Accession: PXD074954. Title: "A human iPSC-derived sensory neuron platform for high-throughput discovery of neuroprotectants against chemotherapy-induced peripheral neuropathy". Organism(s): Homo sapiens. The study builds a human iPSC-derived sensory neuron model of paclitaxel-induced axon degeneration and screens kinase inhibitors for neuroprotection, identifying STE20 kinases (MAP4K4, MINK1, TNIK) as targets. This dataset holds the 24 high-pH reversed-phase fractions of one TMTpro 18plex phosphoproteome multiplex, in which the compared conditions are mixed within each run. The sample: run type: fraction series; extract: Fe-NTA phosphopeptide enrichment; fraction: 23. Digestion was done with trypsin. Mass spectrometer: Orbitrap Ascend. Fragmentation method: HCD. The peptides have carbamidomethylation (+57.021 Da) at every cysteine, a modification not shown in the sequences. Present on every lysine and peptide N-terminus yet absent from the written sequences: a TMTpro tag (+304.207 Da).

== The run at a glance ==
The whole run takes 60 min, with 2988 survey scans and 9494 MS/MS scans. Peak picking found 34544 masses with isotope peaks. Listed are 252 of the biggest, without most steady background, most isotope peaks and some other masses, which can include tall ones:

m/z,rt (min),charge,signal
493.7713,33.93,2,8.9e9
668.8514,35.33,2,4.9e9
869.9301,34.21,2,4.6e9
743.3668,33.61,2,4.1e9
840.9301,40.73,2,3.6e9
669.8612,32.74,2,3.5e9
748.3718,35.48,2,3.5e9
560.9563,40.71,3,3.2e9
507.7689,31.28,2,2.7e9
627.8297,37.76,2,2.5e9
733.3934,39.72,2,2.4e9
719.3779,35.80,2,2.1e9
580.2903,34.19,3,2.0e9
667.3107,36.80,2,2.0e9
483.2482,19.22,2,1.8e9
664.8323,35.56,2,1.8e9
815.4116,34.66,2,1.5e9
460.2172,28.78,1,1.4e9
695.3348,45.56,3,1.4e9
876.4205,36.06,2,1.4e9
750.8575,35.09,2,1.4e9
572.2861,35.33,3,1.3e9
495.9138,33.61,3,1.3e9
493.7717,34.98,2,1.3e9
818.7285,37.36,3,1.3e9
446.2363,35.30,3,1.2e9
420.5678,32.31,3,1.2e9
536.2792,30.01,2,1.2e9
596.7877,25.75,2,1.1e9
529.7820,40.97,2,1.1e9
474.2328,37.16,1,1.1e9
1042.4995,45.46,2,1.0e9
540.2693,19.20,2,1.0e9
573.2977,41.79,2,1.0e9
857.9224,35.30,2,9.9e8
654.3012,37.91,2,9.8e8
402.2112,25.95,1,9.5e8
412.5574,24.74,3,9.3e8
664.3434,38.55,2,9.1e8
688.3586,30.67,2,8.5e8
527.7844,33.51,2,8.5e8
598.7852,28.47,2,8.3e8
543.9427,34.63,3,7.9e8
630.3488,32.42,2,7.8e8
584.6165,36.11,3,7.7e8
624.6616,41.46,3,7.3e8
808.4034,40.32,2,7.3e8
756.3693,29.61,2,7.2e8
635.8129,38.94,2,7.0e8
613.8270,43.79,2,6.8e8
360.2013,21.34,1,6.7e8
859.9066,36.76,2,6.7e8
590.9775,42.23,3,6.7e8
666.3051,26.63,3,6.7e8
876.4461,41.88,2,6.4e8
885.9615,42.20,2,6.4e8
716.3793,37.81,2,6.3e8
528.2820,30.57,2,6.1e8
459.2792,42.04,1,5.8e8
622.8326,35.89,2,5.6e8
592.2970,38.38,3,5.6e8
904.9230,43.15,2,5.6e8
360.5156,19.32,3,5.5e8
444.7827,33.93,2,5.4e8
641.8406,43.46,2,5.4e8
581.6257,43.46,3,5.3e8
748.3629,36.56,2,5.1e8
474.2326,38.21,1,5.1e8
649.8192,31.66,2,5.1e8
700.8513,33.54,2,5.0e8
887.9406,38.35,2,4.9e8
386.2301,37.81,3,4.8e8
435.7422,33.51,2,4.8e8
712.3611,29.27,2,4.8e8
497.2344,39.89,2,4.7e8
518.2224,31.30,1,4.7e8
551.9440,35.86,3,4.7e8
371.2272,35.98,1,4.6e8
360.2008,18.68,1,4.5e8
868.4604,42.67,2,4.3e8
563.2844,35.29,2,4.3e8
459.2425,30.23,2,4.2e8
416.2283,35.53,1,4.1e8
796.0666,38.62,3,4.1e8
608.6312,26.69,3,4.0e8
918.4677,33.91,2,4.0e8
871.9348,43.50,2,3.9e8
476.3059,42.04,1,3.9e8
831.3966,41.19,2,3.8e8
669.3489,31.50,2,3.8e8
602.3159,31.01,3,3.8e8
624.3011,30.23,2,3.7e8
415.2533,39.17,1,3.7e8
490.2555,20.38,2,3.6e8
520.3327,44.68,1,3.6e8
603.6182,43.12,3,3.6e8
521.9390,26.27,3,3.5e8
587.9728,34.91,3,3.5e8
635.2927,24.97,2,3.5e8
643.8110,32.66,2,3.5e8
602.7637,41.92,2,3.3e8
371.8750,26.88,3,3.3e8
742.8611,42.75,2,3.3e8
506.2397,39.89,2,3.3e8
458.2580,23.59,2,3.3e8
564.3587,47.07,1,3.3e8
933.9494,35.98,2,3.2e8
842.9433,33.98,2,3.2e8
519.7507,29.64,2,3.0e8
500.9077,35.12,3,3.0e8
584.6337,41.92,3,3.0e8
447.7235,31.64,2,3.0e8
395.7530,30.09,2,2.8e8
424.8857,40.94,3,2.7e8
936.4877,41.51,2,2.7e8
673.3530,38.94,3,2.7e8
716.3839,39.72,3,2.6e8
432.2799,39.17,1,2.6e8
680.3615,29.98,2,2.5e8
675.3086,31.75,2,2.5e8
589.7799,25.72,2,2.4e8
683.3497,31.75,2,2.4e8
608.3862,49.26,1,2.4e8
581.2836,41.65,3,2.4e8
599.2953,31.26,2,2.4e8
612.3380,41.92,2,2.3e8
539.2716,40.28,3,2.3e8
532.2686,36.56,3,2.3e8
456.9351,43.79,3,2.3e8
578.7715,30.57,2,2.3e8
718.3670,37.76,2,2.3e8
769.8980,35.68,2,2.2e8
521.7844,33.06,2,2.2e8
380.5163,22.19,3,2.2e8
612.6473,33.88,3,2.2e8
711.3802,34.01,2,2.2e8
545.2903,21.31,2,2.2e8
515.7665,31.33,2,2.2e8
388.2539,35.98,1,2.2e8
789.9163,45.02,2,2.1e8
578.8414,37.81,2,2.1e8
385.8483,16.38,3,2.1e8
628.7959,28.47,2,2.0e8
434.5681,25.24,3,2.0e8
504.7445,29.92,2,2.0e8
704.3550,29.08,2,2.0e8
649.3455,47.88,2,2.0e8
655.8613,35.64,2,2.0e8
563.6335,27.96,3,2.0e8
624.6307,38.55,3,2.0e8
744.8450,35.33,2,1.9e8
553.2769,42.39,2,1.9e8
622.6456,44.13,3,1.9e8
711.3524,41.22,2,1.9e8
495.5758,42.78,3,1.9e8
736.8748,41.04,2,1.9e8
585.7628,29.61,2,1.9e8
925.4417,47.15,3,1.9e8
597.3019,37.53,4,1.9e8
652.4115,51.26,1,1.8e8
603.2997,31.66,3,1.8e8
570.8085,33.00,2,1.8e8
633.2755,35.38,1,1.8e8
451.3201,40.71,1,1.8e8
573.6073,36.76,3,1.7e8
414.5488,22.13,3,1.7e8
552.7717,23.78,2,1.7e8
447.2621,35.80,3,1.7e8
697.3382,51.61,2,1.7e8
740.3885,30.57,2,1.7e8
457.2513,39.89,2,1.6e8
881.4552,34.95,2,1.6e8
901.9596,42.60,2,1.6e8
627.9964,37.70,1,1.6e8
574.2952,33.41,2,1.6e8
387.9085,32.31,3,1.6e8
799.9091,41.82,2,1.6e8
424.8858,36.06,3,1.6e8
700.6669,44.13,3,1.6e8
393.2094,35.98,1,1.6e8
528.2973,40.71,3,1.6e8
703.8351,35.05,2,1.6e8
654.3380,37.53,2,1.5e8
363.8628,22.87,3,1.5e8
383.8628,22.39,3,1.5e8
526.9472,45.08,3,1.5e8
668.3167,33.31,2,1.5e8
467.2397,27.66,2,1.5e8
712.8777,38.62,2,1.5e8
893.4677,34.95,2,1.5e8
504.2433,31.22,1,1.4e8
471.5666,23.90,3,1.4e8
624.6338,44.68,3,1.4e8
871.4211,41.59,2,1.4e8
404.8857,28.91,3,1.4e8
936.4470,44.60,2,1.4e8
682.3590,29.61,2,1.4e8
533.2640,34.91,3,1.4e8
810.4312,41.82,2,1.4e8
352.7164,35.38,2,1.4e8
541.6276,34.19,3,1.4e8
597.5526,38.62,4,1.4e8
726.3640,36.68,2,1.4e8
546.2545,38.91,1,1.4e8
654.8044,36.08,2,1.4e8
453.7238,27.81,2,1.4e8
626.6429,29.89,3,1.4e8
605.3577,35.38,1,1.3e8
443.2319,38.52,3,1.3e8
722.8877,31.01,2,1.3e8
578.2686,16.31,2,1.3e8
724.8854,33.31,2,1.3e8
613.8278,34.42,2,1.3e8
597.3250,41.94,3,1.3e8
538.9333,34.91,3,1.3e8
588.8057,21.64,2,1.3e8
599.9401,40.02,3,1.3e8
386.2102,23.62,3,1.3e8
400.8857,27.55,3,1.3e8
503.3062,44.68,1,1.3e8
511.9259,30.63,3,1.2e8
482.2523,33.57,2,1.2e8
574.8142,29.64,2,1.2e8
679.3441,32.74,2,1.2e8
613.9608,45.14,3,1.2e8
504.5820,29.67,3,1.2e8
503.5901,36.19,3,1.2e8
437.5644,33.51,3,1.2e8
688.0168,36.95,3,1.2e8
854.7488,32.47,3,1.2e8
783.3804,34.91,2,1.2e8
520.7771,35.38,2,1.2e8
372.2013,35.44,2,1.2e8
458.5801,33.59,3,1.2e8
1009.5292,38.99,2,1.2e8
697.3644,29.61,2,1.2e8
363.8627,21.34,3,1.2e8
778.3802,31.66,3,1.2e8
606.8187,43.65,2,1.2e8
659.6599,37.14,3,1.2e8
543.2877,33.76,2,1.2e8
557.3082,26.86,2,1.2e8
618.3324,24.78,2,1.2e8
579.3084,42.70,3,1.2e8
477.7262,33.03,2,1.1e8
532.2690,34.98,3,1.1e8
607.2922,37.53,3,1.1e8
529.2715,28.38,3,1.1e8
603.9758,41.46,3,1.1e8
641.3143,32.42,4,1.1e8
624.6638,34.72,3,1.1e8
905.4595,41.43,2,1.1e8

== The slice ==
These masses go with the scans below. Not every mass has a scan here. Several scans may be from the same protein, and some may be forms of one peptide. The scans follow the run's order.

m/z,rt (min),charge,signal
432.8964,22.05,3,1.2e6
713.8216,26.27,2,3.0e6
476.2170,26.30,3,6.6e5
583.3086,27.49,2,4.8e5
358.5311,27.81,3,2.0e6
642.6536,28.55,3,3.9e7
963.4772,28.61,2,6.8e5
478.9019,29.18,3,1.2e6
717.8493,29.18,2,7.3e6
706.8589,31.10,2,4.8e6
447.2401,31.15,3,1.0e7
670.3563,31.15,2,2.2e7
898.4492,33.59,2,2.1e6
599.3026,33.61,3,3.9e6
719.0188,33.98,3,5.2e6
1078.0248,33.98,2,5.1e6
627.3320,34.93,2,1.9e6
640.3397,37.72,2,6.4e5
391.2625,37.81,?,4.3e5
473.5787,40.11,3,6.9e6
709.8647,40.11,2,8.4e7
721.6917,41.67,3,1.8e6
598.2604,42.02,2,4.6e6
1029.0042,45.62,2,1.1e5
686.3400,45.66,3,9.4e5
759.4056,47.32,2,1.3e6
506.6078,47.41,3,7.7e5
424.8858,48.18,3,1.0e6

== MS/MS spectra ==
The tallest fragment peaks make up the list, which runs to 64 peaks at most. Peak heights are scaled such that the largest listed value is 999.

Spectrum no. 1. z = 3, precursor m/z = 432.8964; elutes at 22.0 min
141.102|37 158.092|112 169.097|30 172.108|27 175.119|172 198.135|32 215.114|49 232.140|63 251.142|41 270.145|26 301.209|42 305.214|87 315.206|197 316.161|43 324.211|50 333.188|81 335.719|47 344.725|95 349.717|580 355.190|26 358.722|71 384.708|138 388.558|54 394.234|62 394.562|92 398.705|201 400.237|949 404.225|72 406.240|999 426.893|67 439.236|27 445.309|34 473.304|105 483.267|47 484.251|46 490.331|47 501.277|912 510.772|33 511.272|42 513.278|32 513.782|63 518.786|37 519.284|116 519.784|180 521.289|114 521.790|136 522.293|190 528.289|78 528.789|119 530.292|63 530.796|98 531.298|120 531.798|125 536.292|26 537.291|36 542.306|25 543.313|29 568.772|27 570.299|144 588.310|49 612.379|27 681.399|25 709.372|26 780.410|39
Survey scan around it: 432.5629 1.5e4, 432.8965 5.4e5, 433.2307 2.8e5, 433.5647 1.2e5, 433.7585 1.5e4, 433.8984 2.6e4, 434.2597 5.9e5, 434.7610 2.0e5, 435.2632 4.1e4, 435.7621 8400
Sequences that fit:
* PARS(ph)PATGR (firm, 99%)
Fragment assignments: internal-PA-CO (141.102) | y1-NH3 (158.092) | internal-PA (169.097) | y1 (175.119) | y2-NH3 (215.114) | y2 (232.140) | y5++ (251.142) | internal-PAT (270.145) | whole tag (305.214) | b3++ (315.206) | y3-NH3 (316.161) | y3 (333.188) | b4-H3PO4++ (349.717) | b4++ (398.705) | p-H3PO4+++ (400.237) | y4 (404.225) | p-H2O+++ (426.893) | a2 (445.309) | b2 (473.304) | y5-H2O (483.267) | y5-NH3 (484.251) | y5 (501.277) | y6-H3PO4 (570.299) | b3-NH3 (612.379)

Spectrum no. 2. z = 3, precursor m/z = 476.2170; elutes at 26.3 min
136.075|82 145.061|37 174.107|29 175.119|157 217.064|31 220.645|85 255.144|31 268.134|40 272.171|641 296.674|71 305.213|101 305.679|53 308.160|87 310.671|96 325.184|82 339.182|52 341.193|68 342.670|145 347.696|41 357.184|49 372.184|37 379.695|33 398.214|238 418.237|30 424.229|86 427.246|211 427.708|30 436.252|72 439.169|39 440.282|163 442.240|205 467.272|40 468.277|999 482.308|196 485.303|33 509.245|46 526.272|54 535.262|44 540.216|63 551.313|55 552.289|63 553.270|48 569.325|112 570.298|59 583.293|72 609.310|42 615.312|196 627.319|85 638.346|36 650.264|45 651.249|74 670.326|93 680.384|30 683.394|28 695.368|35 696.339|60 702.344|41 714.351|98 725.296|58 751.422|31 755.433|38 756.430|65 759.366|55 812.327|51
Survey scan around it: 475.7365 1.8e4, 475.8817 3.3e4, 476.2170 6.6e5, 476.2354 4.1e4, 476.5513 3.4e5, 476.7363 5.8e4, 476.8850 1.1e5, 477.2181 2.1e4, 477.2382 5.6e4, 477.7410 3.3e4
Sequences that fit:
* YM(ox)SGQTS(ph)PR (firm, 99%)
Fragment assignments: Imm-Y (136.075) | internal-SG (145.061) | y1 (175.119) | y2-NH3 (255.144) | y2 (272.171) | whole tag (305.213) | y3-H3PO4 (341.193) | y3 (439.169) | a1 (440.282) | y4-H3PO4 (442.240) | b1 (468.277) | y4 (540.216) | b2-CH4SO (551.313) | y5-H3PO4 (570.298) | b2 (615.312) | y6-H3PO4 (627.319) | b3-CH4SO (638.346) | y5-H2O (650.264) | y5-NH3 (651.249) | b4-CH4SO (695.368) | b3 (702.344) | y7-H3PO4 (714.351) | y6 (725.296) | b4 (759.366) | y7 (812.327)

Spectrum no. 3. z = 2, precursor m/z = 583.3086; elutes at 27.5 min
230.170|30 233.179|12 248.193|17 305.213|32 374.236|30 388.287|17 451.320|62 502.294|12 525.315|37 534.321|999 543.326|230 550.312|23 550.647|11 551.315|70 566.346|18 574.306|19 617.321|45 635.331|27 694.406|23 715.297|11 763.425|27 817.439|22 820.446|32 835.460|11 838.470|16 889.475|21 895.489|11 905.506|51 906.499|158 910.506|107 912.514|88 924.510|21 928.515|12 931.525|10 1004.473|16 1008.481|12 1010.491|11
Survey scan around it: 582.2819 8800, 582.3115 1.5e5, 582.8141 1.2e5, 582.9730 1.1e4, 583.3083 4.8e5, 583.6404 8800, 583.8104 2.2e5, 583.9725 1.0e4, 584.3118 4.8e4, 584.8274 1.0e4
Sequences that fit: unidentified

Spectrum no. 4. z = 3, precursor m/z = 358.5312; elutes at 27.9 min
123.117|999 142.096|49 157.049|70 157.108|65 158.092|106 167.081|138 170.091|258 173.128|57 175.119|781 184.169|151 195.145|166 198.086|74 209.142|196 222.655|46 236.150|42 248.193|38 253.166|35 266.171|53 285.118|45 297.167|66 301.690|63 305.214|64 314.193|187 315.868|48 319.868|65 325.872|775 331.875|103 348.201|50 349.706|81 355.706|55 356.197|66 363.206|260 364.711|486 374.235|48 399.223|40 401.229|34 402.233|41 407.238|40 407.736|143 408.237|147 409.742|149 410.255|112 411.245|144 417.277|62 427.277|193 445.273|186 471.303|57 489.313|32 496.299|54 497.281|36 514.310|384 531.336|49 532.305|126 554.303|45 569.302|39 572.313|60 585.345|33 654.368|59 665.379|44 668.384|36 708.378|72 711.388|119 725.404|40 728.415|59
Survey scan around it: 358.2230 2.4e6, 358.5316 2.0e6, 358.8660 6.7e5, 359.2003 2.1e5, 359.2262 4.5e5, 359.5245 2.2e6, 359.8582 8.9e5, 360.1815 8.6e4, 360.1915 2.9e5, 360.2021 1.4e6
Sequences that fit: no confident match

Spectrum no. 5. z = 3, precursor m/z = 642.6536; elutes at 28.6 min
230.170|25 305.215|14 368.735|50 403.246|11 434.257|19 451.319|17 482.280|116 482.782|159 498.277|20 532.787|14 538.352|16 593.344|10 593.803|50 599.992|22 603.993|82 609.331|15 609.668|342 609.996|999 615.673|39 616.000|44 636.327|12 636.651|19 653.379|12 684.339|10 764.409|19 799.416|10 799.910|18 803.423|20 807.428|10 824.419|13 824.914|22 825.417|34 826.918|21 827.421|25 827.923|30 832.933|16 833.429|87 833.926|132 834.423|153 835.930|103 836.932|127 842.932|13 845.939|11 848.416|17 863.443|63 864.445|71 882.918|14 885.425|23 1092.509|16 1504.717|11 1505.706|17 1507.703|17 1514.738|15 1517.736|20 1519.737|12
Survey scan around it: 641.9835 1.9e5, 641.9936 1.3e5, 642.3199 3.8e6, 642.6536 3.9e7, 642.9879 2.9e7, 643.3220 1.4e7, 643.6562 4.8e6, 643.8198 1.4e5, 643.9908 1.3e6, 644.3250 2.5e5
Sequences that fit:
* GVSSES(ph)SGDREK (good, 85%)
Fragment assignments: whole tag (305.215) | y3++ (368.735) | y1 (451.319) | y6++ (498.277) | y7-H3PO4++ (532.787) | p-H3PO4+++ (609.996) | p-H2O+++ (636.651) | y10-H3PO4++ (684.339) | b5 (764.409) | b6-H3PO4 (833.429) | b9-H3PO4 (1092.509)

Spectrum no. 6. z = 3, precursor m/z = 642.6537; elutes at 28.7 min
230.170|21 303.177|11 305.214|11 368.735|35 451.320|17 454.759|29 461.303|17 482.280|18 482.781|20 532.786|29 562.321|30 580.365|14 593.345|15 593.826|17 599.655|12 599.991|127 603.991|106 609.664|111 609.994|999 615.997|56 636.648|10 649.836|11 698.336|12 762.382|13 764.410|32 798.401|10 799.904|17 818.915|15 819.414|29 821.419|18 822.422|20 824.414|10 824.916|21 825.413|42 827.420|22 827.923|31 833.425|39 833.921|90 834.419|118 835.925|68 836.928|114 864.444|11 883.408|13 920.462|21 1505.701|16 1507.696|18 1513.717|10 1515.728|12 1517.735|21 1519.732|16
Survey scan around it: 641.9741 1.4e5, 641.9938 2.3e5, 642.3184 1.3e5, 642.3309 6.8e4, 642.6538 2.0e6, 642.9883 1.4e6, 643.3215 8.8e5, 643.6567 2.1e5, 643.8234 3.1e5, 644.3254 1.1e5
Same precursor as scan 5 and at about the same time. A modification may sit on another residue here, which would move the fragments between the two sites. The peaks in common include scan 5's b5, y1 and y3++.
Sequences that fit:
* GVSSESS(ph)GDREK (tentative, 50%)
* GVSSES(ph)SGDREK (tentative, 45%)
Fragment assignments, taking the likeliest candidate: whole tag (305.214) | y3++ (368.735) | y1 (451.320) | y5++ (454.759) | b2 (461.303) | y7-H3PO4++ (532.786) | y2 (580.365) | p-H3PO4+++ (609.994) | p-H2O+++ (636.648) | b5 (764.410) | b6-H2O (833.425) | b7-H3PO4 (920.462)

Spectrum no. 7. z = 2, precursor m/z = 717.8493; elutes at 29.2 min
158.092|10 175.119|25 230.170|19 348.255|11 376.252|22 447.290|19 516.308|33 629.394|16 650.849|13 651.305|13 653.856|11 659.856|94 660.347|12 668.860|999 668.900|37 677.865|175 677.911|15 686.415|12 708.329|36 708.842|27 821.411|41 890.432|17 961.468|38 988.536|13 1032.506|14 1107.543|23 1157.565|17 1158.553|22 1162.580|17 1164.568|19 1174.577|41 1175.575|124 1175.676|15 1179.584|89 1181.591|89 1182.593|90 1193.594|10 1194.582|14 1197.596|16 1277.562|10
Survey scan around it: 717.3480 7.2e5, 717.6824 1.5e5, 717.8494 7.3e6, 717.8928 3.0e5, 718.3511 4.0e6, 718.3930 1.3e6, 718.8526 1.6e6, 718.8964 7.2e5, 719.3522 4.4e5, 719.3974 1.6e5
Sequences that fit:
* AAS(ph)LGSSQSSR (firm, 99%)
Fragment assignments: y1-NH3 (158.092) | y1 (175.119) | a1 (348.255) | b1 (376.252) | b2 (447.290) | b3-H3PO4 (516.308) | b4-H3PO4 (629.394) | y6 (651.305) | p-H3PO4++ (668.860) | b5-H3PO4 (686.415) | y7 (708.329) | p-H2O++ (708.842) | y8 (821.411) | y9-H3PO4 (890.432) | y10-H3PO4 (961.468) | b8-H3PO4 (988.536)

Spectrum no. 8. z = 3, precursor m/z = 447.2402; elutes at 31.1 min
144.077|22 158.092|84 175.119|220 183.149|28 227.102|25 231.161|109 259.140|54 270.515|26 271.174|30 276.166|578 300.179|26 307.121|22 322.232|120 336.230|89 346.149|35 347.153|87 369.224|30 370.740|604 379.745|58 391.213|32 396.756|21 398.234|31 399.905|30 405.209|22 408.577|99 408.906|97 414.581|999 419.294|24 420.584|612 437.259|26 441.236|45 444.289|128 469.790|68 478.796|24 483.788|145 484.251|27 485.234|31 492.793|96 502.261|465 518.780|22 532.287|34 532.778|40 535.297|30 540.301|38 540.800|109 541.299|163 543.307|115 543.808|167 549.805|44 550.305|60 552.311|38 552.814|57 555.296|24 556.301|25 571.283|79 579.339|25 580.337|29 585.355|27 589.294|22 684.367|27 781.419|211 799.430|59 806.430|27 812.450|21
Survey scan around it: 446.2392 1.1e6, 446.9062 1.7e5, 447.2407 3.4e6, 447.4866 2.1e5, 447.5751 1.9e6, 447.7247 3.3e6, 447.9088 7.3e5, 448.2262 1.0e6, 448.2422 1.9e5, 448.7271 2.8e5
Sequences that fit:
* RPLS(ph)PETR (firm, 99%)
Fragment assignments: y1-NH3 (158.092) | y1 (175.119) | internal-PE (227.102) | b1++ (231.161) | y2-NH3 (259.140) | b2-NH3++ (271.174) | y2 (276.166) | b3++ (336.230) | b4-H3PO4++ (370.740) | y7-H3PO4++ (391.213) | y3 (405.209) | p-H3PO4+++ (414.581) | p-H2O+++ (441.236) | b6-H3PO4++ (483.788) | y4-H2O (484.251) | y4-NH3 (485.234) | y4 (502.261) | b6++ (532.778) | y5-H3PO4 (571.283) | y6-H3PO4 (684.367) | y7-H3PO4 (781.419)

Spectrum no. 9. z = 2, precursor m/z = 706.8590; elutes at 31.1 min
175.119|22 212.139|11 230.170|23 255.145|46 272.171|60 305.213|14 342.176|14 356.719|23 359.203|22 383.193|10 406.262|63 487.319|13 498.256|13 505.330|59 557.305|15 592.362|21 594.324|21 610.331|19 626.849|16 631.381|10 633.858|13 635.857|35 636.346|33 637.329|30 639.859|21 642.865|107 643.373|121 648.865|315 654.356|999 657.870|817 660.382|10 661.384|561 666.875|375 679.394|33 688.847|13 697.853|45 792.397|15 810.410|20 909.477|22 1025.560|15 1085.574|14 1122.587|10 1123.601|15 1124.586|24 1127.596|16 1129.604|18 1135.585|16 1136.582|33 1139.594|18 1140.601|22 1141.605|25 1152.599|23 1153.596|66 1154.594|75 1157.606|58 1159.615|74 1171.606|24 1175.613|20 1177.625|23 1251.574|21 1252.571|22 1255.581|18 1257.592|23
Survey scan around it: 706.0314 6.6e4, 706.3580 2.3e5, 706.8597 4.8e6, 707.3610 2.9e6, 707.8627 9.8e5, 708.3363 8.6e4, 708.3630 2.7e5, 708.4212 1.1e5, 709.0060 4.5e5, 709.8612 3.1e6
Sequences that fit:
* TVSS(ph)PPTSPR (firm, 99%)
Fragment assignments: y1 (175.119) | y2-NH3 (255.145) | y2 (272.171) | whole tag (305.213) | y3-NH3 (342.176) | y3 (359.203) | internal-PPTS (383.193) | b1 (406.262) | b2-H2O (487.319) | b2 (505.330) | y5 (557.305) | b3 (592.362) | y6-H2O (636.346) | y6-NH3 (637.329) | y6 (654.356) | p-H3PO4++ (657.870) | b4-H3PO4 (661.384) | p-H2O++ (697.853) | y8-H3PO4 (810.410) | y9-H3PO4 (909.477)

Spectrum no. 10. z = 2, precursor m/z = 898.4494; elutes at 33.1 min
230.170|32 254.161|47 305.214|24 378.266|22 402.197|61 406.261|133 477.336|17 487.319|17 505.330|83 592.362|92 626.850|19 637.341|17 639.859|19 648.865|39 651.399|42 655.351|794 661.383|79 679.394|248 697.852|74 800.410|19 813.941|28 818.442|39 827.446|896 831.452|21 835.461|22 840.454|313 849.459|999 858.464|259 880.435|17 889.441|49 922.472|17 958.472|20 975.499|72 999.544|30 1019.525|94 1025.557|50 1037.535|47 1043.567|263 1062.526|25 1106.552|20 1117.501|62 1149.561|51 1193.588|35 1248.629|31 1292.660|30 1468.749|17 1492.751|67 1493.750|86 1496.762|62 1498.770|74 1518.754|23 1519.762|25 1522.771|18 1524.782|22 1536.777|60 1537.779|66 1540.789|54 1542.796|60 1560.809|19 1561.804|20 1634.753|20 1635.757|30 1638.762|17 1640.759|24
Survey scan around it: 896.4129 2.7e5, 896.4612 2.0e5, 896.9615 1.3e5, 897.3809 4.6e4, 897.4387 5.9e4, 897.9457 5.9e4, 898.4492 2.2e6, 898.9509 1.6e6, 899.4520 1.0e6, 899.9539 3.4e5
Compared with scan 9, this peptide measures about 383.18 Da heavier. Shared peaks include that scan's b1, b2 and b3. Shifted by that mass: scan 9's y2 to 655.351 (y7 here).
Sequences that fit:
* TVSSPPTS(ph)PRPGSAA (firm, 98%)
Fragment assignments: internal-PR (254.161) | whole tag (305.214) | a1 (378.266) | y5 (402.197) | b1 (406.261) | a2 (477.336) | b2-H2O (487.319) | b2 (505.330) | b3 (592.362) | y7-H2O (637.341) | b10-H3PO4++ (648.865) | a4 (651.399) | y7 (655.351) | b4-H2O (661.383) | b4 (679.394) | b10++ (697.852) | p-H3PO4++ (849.459) | p-H2O++ (889.441) | y10-H3PO4 (922.472) | y11-H3PO4 (1019.525) | b8-H3PO4 (1043.567) | y12-H3PO4 (1106.552) | y11 (1117.501) | y13-H3PO4 (1193.588) | y14-H3PO4 (1292.660)

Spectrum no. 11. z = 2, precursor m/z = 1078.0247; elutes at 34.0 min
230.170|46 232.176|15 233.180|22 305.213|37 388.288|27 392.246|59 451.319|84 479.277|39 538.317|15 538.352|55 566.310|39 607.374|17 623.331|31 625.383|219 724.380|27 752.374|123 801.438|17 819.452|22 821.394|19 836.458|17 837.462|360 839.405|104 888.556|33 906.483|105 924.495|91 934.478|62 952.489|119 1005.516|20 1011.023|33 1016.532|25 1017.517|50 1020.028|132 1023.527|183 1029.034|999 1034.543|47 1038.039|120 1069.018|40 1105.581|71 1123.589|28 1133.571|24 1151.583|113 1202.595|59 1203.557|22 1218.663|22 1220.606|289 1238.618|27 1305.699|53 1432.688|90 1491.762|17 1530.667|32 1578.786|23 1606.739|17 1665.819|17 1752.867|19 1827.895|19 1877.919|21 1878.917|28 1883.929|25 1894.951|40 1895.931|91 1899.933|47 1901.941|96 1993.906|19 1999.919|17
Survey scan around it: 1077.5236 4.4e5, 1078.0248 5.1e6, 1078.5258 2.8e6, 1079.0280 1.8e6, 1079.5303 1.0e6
Sequences that fit:
* SSSGESLAQS(ph)PDSSK (firm, 99%)
Fragment assignments: whole tag (305.213) | b1 (392.246) | y1 (451.319) | b2 (479.277) | a3 (538.317) | y2 (538.352) | b3 (566.310) | y3-H2O (607.374) | b4 (623.331) | y3 (625.383) | a5 (724.380) | b5 (752.374) | y5-H2O (819.452) | b6-H2O (821.394) | y5 (837.462) | b6 (839.405) | y6-H3PO4 (906.483) | a7 (924.495) | b7-H2O (934.478) | b7 (952.489) | b8-H2O (1005.516) | b8 (1023.527) | p-H3PO4++ (1029.034) | y7-H3PO4 (1034.543) | p-H2O++ (1069.018) | y8-H3PO4 (1105.581) | a9 (1123.589) | b9-H2O (1133.571) | b9 (1151.583) | y8 (1203.557) | y9-H3PO4 (1218.663) | b10-H3PO4 (1220.606) | y10-H3PO4 (1305.699) | b12-H3PO4 (1432.688) | y12-H3PO4 (1491.762) | b12 (1530.667) | y13-H3PO4 (1578.786) | b14-H3PO4 (1606.739) | y14-H3PO4 (1665.819)

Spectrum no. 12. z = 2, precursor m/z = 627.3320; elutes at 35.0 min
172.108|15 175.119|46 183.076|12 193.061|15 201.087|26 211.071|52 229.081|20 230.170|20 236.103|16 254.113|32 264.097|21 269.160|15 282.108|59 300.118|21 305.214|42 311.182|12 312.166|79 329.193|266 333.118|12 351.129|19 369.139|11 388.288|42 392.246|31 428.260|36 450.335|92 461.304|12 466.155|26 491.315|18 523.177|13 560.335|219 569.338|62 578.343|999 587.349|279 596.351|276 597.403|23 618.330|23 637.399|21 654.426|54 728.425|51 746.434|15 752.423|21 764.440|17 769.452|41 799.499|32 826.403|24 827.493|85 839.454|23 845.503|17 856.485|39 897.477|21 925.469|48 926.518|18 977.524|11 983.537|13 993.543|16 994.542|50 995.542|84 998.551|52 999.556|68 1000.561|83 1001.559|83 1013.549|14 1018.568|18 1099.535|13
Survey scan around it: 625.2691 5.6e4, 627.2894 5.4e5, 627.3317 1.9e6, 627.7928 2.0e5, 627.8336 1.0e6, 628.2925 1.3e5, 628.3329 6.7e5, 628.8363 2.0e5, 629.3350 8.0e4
Sequences that fit:
* SVS(ph)PAVPGR (firm, 99%)
Fragment assignments: y1 (175.119) | whole tag (305.214) | y3-H2O (311.182) | y3-NH3 (312.166) | y3 (329.193) | b1 (392.246) | y4 (428.260) | b2 (491.315) | b3-H3PO4 (560.335) | p-H3PO4++ (578.343) | y6 (596.351) | p-H2O++ (618.330) | b5-H3PO4 (728.425) | y8-H3PO4 (764.440) | b5 (826.403) | b6-H3PO4 (827.493) | a6 (897.477) | b6 (925.469)

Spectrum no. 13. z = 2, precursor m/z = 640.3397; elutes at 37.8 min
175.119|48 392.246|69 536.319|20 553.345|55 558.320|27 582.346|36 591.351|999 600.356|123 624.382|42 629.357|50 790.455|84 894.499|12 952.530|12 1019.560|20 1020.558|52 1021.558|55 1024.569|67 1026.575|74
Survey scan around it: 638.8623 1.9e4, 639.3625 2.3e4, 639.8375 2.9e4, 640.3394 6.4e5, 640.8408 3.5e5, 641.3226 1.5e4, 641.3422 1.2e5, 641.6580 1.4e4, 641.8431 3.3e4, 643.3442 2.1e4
Sequences that fit:
* SPS(ph)APPALR (firm, 98%)
Fragment assignments: y1 (175.119) | b1 (392.246) | y5-NH3 (536.319) | y5 (553.345) | b3-H3PO4 (558.320) | p-H3PO4++ (591.351) | y6 (624.382) | b4-H3PO4 (629.357) | y8-H3PO4 (790.455) | b7-H3PO4 (894.499)

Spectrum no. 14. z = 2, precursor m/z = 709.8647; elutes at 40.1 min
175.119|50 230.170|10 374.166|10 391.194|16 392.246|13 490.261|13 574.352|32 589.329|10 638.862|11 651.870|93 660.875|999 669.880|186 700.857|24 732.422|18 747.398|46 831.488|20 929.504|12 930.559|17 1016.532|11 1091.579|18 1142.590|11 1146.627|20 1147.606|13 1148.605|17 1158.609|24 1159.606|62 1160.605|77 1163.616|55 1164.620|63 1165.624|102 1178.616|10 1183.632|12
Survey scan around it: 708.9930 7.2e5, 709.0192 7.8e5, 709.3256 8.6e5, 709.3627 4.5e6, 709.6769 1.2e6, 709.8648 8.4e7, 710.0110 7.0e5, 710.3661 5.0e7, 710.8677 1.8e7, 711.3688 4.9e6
Sequences that fit:
* SLS(ph)GTVVSER (firm, 98%)
Fragment assignments: y1 (175.119) | y3-NH3 (374.166) | y3 (391.194) | b1 (392.246) | y4 (490.261) | b3-H3PO4 (574.352) | y5 (589.329) | p-H3PO4++ (660.875) | p-H2O++ (700.857) | b5-H3PO4 (732.422) | y7 (747.398) | b6-H3PO4 (831.488) | y9-H3PO4 (929.504) | b7-H3PO4 (930.559) | b9-H3PO4 (1146.627)

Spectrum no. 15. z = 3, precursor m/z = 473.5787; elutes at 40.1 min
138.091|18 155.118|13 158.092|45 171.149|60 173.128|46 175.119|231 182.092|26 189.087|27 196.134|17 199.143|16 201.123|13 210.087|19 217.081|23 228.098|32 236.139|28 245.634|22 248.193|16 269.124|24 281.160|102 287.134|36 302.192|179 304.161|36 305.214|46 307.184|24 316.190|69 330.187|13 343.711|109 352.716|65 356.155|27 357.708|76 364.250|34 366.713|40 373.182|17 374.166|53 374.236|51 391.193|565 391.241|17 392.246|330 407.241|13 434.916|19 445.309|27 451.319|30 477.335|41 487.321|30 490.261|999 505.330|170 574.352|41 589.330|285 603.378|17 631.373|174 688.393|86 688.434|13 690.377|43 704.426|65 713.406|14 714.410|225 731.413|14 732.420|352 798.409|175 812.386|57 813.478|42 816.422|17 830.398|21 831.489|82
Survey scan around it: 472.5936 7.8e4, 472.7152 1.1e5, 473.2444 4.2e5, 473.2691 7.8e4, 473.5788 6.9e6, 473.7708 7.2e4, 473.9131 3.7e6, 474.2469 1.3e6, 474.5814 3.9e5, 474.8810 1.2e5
The same neutral mass as scan 14, at another charge and at about the same time. Shared peaks include scan 14's b1, y1, y3, y4 and y5.
Sequences that fit:
* SLS(ph)GTVVSER (firm, 99%)
Fragment assignments: y1-NH3 (158.092) | internal-VV-CO (171.149) | internal-TV-CO (173.128) | y1 (175.119) | internal-SE-CO (189.087) | internal-VV (199.143) | internal-TV (201.123) | internal-SE (217.081) | y4++ (245.634) | y2-NH3 (287.134) | y2 (304.161) | whole tag (305.214) | a1 (364.250) | y3-H2O (373.182) | y3-NH3 (374.166) | y3 (391.193) | b1 (392.246) | a2 (477.335) | b2-H2O (487.321) | y4 (490.261) | b2 (505.330) | b3-H3PO4 (574.352) | y5 (589.330) | b4-H3PO4 (631.373) | y6 (690.377) | b5-H3PO4 (732.420) | b5-H2O (812.386) | y8-H3PO4 (816.422) | b5 (830.398) | b6-H3PO4 (831.489)

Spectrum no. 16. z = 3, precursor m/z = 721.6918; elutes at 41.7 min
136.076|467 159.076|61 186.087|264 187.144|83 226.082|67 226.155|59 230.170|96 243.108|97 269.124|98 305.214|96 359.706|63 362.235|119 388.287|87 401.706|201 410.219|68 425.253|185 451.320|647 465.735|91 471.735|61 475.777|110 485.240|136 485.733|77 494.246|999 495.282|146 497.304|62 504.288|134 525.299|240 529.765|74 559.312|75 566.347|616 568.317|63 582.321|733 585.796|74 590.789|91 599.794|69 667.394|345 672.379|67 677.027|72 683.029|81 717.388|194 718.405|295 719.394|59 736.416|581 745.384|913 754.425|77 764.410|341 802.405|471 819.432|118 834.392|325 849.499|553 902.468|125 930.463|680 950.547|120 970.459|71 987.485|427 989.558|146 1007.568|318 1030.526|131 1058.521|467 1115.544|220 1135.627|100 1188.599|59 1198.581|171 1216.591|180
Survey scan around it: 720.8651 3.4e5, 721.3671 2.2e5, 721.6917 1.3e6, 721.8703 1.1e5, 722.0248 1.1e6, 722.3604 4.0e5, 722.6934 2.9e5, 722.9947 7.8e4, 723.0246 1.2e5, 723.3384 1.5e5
Sequences that fit:
* GYGYGQGAGTLS(ph)TDK (firm, 98%)
Fragment assignments: Imm-Y (136.076) | internal-GT (159.076) | internal-GQ (186.087) | internal-GQG (243.108) | whole tag (305.214) | b1 (362.235) | y5-H3PO4++ (425.253) | y1 (451.320) | y6-H3PO4++ (475.777) | a2 (497.304) | y7-H3PO4++ (504.288) | b2 (525.299) | y2 (566.347) | y9-H3PO4++ (568.317) | b3 (582.321) | y3 (667.394) | a4 (717.388) | y4-H3PO4 (736.416) | b4 (745.384) | b5 (802.405) | y4 (834.392) | y5-H3PO4 (849.499) | a6 (902.468) | b6 (930.463) | y6-H3PO4 (950.547) | b7-NH3 (970.459) | b7 (987.485) | y7-H3PO4 (1007.568) | a8 (1030.526) | b8 (1058.521) | b9 (1115.544) | y9-H3PO4 (1135.627) | a10 (1188.599) | b10-H2O (1198.581) | b10 (1216.591)

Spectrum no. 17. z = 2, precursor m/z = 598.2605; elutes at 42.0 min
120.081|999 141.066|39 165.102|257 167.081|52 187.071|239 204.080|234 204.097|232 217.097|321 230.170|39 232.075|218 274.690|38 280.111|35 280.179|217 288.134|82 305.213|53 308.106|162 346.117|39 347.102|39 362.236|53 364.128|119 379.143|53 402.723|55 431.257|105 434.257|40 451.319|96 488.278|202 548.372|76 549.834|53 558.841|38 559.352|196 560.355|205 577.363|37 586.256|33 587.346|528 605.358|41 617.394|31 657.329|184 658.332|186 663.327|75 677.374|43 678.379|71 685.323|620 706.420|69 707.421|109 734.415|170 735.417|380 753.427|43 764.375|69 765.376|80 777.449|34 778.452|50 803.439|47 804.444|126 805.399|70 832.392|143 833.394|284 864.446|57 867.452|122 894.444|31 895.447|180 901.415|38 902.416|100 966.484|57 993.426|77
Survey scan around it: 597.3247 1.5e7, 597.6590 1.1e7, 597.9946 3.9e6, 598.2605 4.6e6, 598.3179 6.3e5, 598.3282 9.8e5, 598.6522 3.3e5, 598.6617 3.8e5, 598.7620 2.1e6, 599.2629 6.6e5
Sequences that fit:
* GS(ph)GVFCAN (firm, 99%)
Fragment assignments: Imm-F (120.081) | y2-NH3 (187.071) | internal-CA-CO (204.080) | y2 (204.097) | internal-CA (232.075) | internal-FC-CO (280.111) | whole tag (305.213) | internal-FC (308.106) | y3-H2O (346.117) | y3-NH3 (347.102) | b1 (362.236) | y3 (364.128) | internal-FCA (379.143) | b2-H3PO4 (431.257) | b3-H3PO4 (488.278) | b3 (586.256) | b4-H3PO4 (587.346) | a4 (657.329) | b4 (685.323) | b5-H3PO4 (734.415) | b5 (832.392) | b6-H3PO4 (894.444)

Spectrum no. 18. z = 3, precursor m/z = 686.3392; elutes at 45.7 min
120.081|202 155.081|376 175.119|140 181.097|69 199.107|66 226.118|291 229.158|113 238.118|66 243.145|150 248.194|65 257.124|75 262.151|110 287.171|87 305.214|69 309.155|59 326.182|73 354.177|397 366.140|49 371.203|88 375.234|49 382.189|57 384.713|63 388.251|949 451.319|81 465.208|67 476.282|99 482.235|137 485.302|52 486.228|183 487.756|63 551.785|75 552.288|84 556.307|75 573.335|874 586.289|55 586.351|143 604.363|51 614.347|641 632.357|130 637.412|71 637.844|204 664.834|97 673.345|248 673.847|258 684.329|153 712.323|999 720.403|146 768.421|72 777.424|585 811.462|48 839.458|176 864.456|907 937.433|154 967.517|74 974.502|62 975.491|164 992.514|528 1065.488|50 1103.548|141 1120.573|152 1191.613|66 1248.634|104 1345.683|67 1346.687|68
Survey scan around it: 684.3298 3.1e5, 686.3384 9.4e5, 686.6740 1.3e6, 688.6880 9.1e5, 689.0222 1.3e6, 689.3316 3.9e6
Sequences that fit:
* T(ph)PEPGAQQSGFPTLSR (firm, 99%)
Fragment assignments: Imm-F (120.081) | internal-PG (155.081) | y1 (175.119) | internal-PT-H2O (181.097) | internal-PT (199.107) | internal-PGA (226.118) | internal-QQ (257.124) | y2 (262.151) | y5++ (287.171) | whole tag (305.214) | internal-PGAQ (354.177) | y3 (375.234) | y4 (476.282) | internal-PGAQQ (482.235) | b2-H3PO4 (485.302) | b1 (486.228) | y9-H2O++ (487.756) | y10-H2O++ (551.785) | y10-H2O++ isotope (552.288) | y5-NH3 (556.307) | y5 (573.335) | b3-H3PO4 (614.347) | y13-NH3++ (664.834) | y13++ (673.345) | y13++ isotope (673.847) | a3 (684.329) | b3 (712.323) | y6 (720.403) | b5-H3PO4 (768.421) | y7 (777.424) | b6-H3PO4 (839.458) | y8 (864.456) | b6 (937.433) | b7-H3PO4 (967.517) | y9-H2O (974.502) | y9-NH3 (975.491) | y9 (992.514) | b7 (1065.488) | y10-NH3 (1103.548) | y10 (1120.573) | y11 (1191.613) | y12 (1248.634) | y13 (1345.683) | y13 isotope (1346.687)

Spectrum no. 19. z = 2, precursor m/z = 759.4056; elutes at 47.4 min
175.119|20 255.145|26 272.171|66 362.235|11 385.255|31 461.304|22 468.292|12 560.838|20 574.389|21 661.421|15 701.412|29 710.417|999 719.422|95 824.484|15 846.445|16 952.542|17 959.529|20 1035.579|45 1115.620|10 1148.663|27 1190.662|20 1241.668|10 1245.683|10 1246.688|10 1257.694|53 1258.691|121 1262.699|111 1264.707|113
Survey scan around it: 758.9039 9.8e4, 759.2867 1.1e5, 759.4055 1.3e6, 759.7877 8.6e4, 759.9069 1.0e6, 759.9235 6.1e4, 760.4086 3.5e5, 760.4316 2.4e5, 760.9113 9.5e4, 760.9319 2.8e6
Sequences that fit:
* GVISYQT(ph)LPR (firm, 99%)
Fragment assignments: y1 (175.119) | y2-NH3 (255.145) | y2 (272.171) | b1 (362.235) | y3 (385.255) | b2 (461.304) | y4-H3PO4 (468.292) | b3 (574.389) | b4 (661.421) | p-H3PO4++ (710.417) | b5 (824.484) | y7-H3PO4 (846.445) | b6 (952.542) | y8-H3PO4 (959.529) | b7-H3PO4 (1035.579) | b8-H3PO4 (1148.663)

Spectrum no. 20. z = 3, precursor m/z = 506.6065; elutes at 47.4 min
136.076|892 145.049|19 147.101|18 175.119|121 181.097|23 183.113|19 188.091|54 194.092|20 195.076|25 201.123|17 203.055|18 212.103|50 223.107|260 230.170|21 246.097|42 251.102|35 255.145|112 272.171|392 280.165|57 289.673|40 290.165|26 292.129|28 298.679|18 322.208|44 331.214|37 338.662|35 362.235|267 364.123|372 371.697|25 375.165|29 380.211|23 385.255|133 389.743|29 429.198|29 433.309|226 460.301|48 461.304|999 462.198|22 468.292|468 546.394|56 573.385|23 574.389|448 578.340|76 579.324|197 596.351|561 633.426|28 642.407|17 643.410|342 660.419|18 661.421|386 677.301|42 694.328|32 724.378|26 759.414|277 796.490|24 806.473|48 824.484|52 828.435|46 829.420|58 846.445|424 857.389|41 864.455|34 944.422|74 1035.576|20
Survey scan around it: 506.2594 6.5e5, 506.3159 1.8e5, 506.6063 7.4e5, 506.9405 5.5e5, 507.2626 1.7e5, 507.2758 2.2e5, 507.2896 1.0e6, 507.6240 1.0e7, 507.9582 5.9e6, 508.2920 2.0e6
Same neutral mass as scan 19, in a different charge state and at about the same time. The peaks in common include that scan's b1, b2, b3, b4, b5, y1, y2 and y3.
Sequences that fit:
* GVISYQT(ph)LPR (firm, 99%)
Fragment assignments: Imm-Y (136.076) | y1 (175.119) | internal-IS-H2O (183.113) | internal-IS (201.123) | internal-SY-CO (223.107) | internal-SY (251.102) | y2-NH3 (255.145) | y2 (272.171) | internal-YQ (292.129) | y5-H3PO4++ (298.679) | y5-H2O++ (338.662) | b1 (362.235) | y6-H3PO4++ (380.211) | y3 (385.255) | y6++ (429.198) | a2 (433.309) | b2 (461.304) | y4-H3PO4 (468.292) | a3 (546.394) | b3 (574.389) | y5-H3PO4 (596.351) | a4 (633.426) | b4-H2O (643.410) | b4 (661.421) | y5-NH3 (677.301) | y5 (694.328) | y6-H3PO4 (759.414) | a5 (796.490) | b5-H2O (806.473) | b5 (824.484) | y7-H3PO4 (846.445) | y6 (857.389) | y7 (944.422) | b7-H3PO4 (1035.576)

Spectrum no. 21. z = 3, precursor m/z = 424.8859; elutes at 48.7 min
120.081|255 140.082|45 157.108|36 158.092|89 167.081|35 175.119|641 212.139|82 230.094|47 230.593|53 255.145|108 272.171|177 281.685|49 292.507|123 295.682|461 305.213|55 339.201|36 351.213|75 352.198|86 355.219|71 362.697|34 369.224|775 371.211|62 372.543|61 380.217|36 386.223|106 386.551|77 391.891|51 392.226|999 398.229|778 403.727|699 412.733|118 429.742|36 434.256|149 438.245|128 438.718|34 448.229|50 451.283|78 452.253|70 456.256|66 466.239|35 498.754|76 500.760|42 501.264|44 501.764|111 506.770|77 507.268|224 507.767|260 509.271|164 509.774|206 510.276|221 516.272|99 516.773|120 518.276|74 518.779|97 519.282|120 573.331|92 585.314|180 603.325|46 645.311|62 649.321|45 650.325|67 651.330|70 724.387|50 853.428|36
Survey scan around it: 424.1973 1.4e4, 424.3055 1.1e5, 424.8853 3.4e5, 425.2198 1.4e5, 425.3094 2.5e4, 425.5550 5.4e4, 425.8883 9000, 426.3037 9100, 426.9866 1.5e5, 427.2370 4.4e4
Sequences that fit:
* ERFS(ph)PPR (firm, 99%)
Fragment assignments: Imm-F (120.081) | y1-H2O (157.108) | y1-NH3 (158.092) | y1 (175.119) | y2-NH3 (255.145) | y2 (272.171) | b2++ (295.682) | whole tag (305.213) | y3-H2O (351.213) | y3-NH3 (352.198) | y3 (369.224) | y6-H3PO4++ (371.211) | p-H3PO4+++ (392.226) | b4-H3PO4++ (403.727) | b1 (434.256) | y4-H3PO4 (438.245) | b5-H3PO4++ (452.253) | b2-NH3 (573.331) | y5-H3PO4 (585.314)

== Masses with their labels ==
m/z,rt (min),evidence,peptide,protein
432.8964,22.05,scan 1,PARS(ph)PATGR,HEPACAM
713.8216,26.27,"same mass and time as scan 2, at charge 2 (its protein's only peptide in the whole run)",YM(ox)SGQTS(ph)PR,RABGEF1 (rests on one peptide)
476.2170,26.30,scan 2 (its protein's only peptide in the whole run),YM(ox)SGQTS(ph)PR,RABGEF1 (rests on one peptide)
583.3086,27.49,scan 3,unassigned,-
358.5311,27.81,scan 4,unassigned,-
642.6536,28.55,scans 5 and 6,GVSSES(ph)SGDREK,SF3B2
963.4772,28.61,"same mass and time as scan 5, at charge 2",GVSSES(ph)SGDREK,SF3B2
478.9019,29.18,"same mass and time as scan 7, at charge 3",AAS(ph)LGSSQSSR,CAST
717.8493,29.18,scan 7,AAS(ph)LGSSQSSR,CAST
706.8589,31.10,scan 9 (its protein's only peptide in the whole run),TVSS(ph)PPTSPR,SRP72 (rests on one peptide)
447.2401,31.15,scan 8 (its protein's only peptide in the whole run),RPLS(ph)PETR,ARHGAP23 (rests on one peptide)
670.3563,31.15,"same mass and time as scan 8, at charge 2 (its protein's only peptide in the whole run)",RPLS(ph)PETR,ARHGAP23 (rests on one peptide)
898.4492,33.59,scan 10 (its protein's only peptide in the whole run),TVSSPPTS(ph)PRPGSAA,SRP72 (rests on one peptide)
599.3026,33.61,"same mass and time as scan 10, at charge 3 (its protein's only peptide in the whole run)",TVSSPPTS(ph)PRPGSAA,SRP72 (rests on one peptide)
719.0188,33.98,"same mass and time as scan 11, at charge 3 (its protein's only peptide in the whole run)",SSSGESLAQS(ph)PDSSK,CCSER2 (rests on one peptide)
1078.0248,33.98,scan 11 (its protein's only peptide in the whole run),SSSGESLAQS(ph)PDSSK,CCSER2 (rests on one peptide)
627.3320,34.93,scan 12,SVS(ph)PAVPGR,HEPACAM
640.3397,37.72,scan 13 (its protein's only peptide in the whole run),SPS(ph)APPALR,KIAA0408 (rests on one peptide)
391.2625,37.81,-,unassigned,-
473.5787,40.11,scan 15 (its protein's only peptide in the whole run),SLS(ph)GTVVSER,USP54 (rests on one peptide)
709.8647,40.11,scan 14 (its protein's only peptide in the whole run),SLS(ph)GTVVSER,USP54 (rests on one peptide)
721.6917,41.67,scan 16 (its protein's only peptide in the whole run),GYGYGQGAGTLS(ph)TDK,CSRP1 (rests on one peptide)
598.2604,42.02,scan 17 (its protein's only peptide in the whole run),GS(ph)GVFCAN,TRPS1 (rests on one peptide)
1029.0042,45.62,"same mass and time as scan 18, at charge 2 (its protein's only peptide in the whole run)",T(ph)PEPGAQQSGFPTLSR,ZNF408 (rests on one peptide)
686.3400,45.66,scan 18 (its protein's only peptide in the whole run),T(ph)PEPGAQQSGFPTLSR,ZNF408 (rests on one peptide)
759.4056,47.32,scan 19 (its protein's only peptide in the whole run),GVISYQT(ph)LPR,PLEKHA5 (rests on one peptide)
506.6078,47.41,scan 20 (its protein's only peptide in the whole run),GVISYQT(ph)LPR,PLEKHA5 (rests on one peptide)
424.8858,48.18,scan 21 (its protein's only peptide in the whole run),ERFS(ph)PPR,SRRT (rests on one peptide)

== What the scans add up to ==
- Scans 1 and 12: 2 peptides of Hepatic and glial cell adhesion molecule (HEPACAM, Q14CZ8). These scans cover residues 341-349 and 365-373 of its 416 residues.
- Scans 9 and 10: 2 peptides of Signal recognition particle subunit SRP72 (SRP72, O76094). These scans cover residues 618-632 of its 671 residues.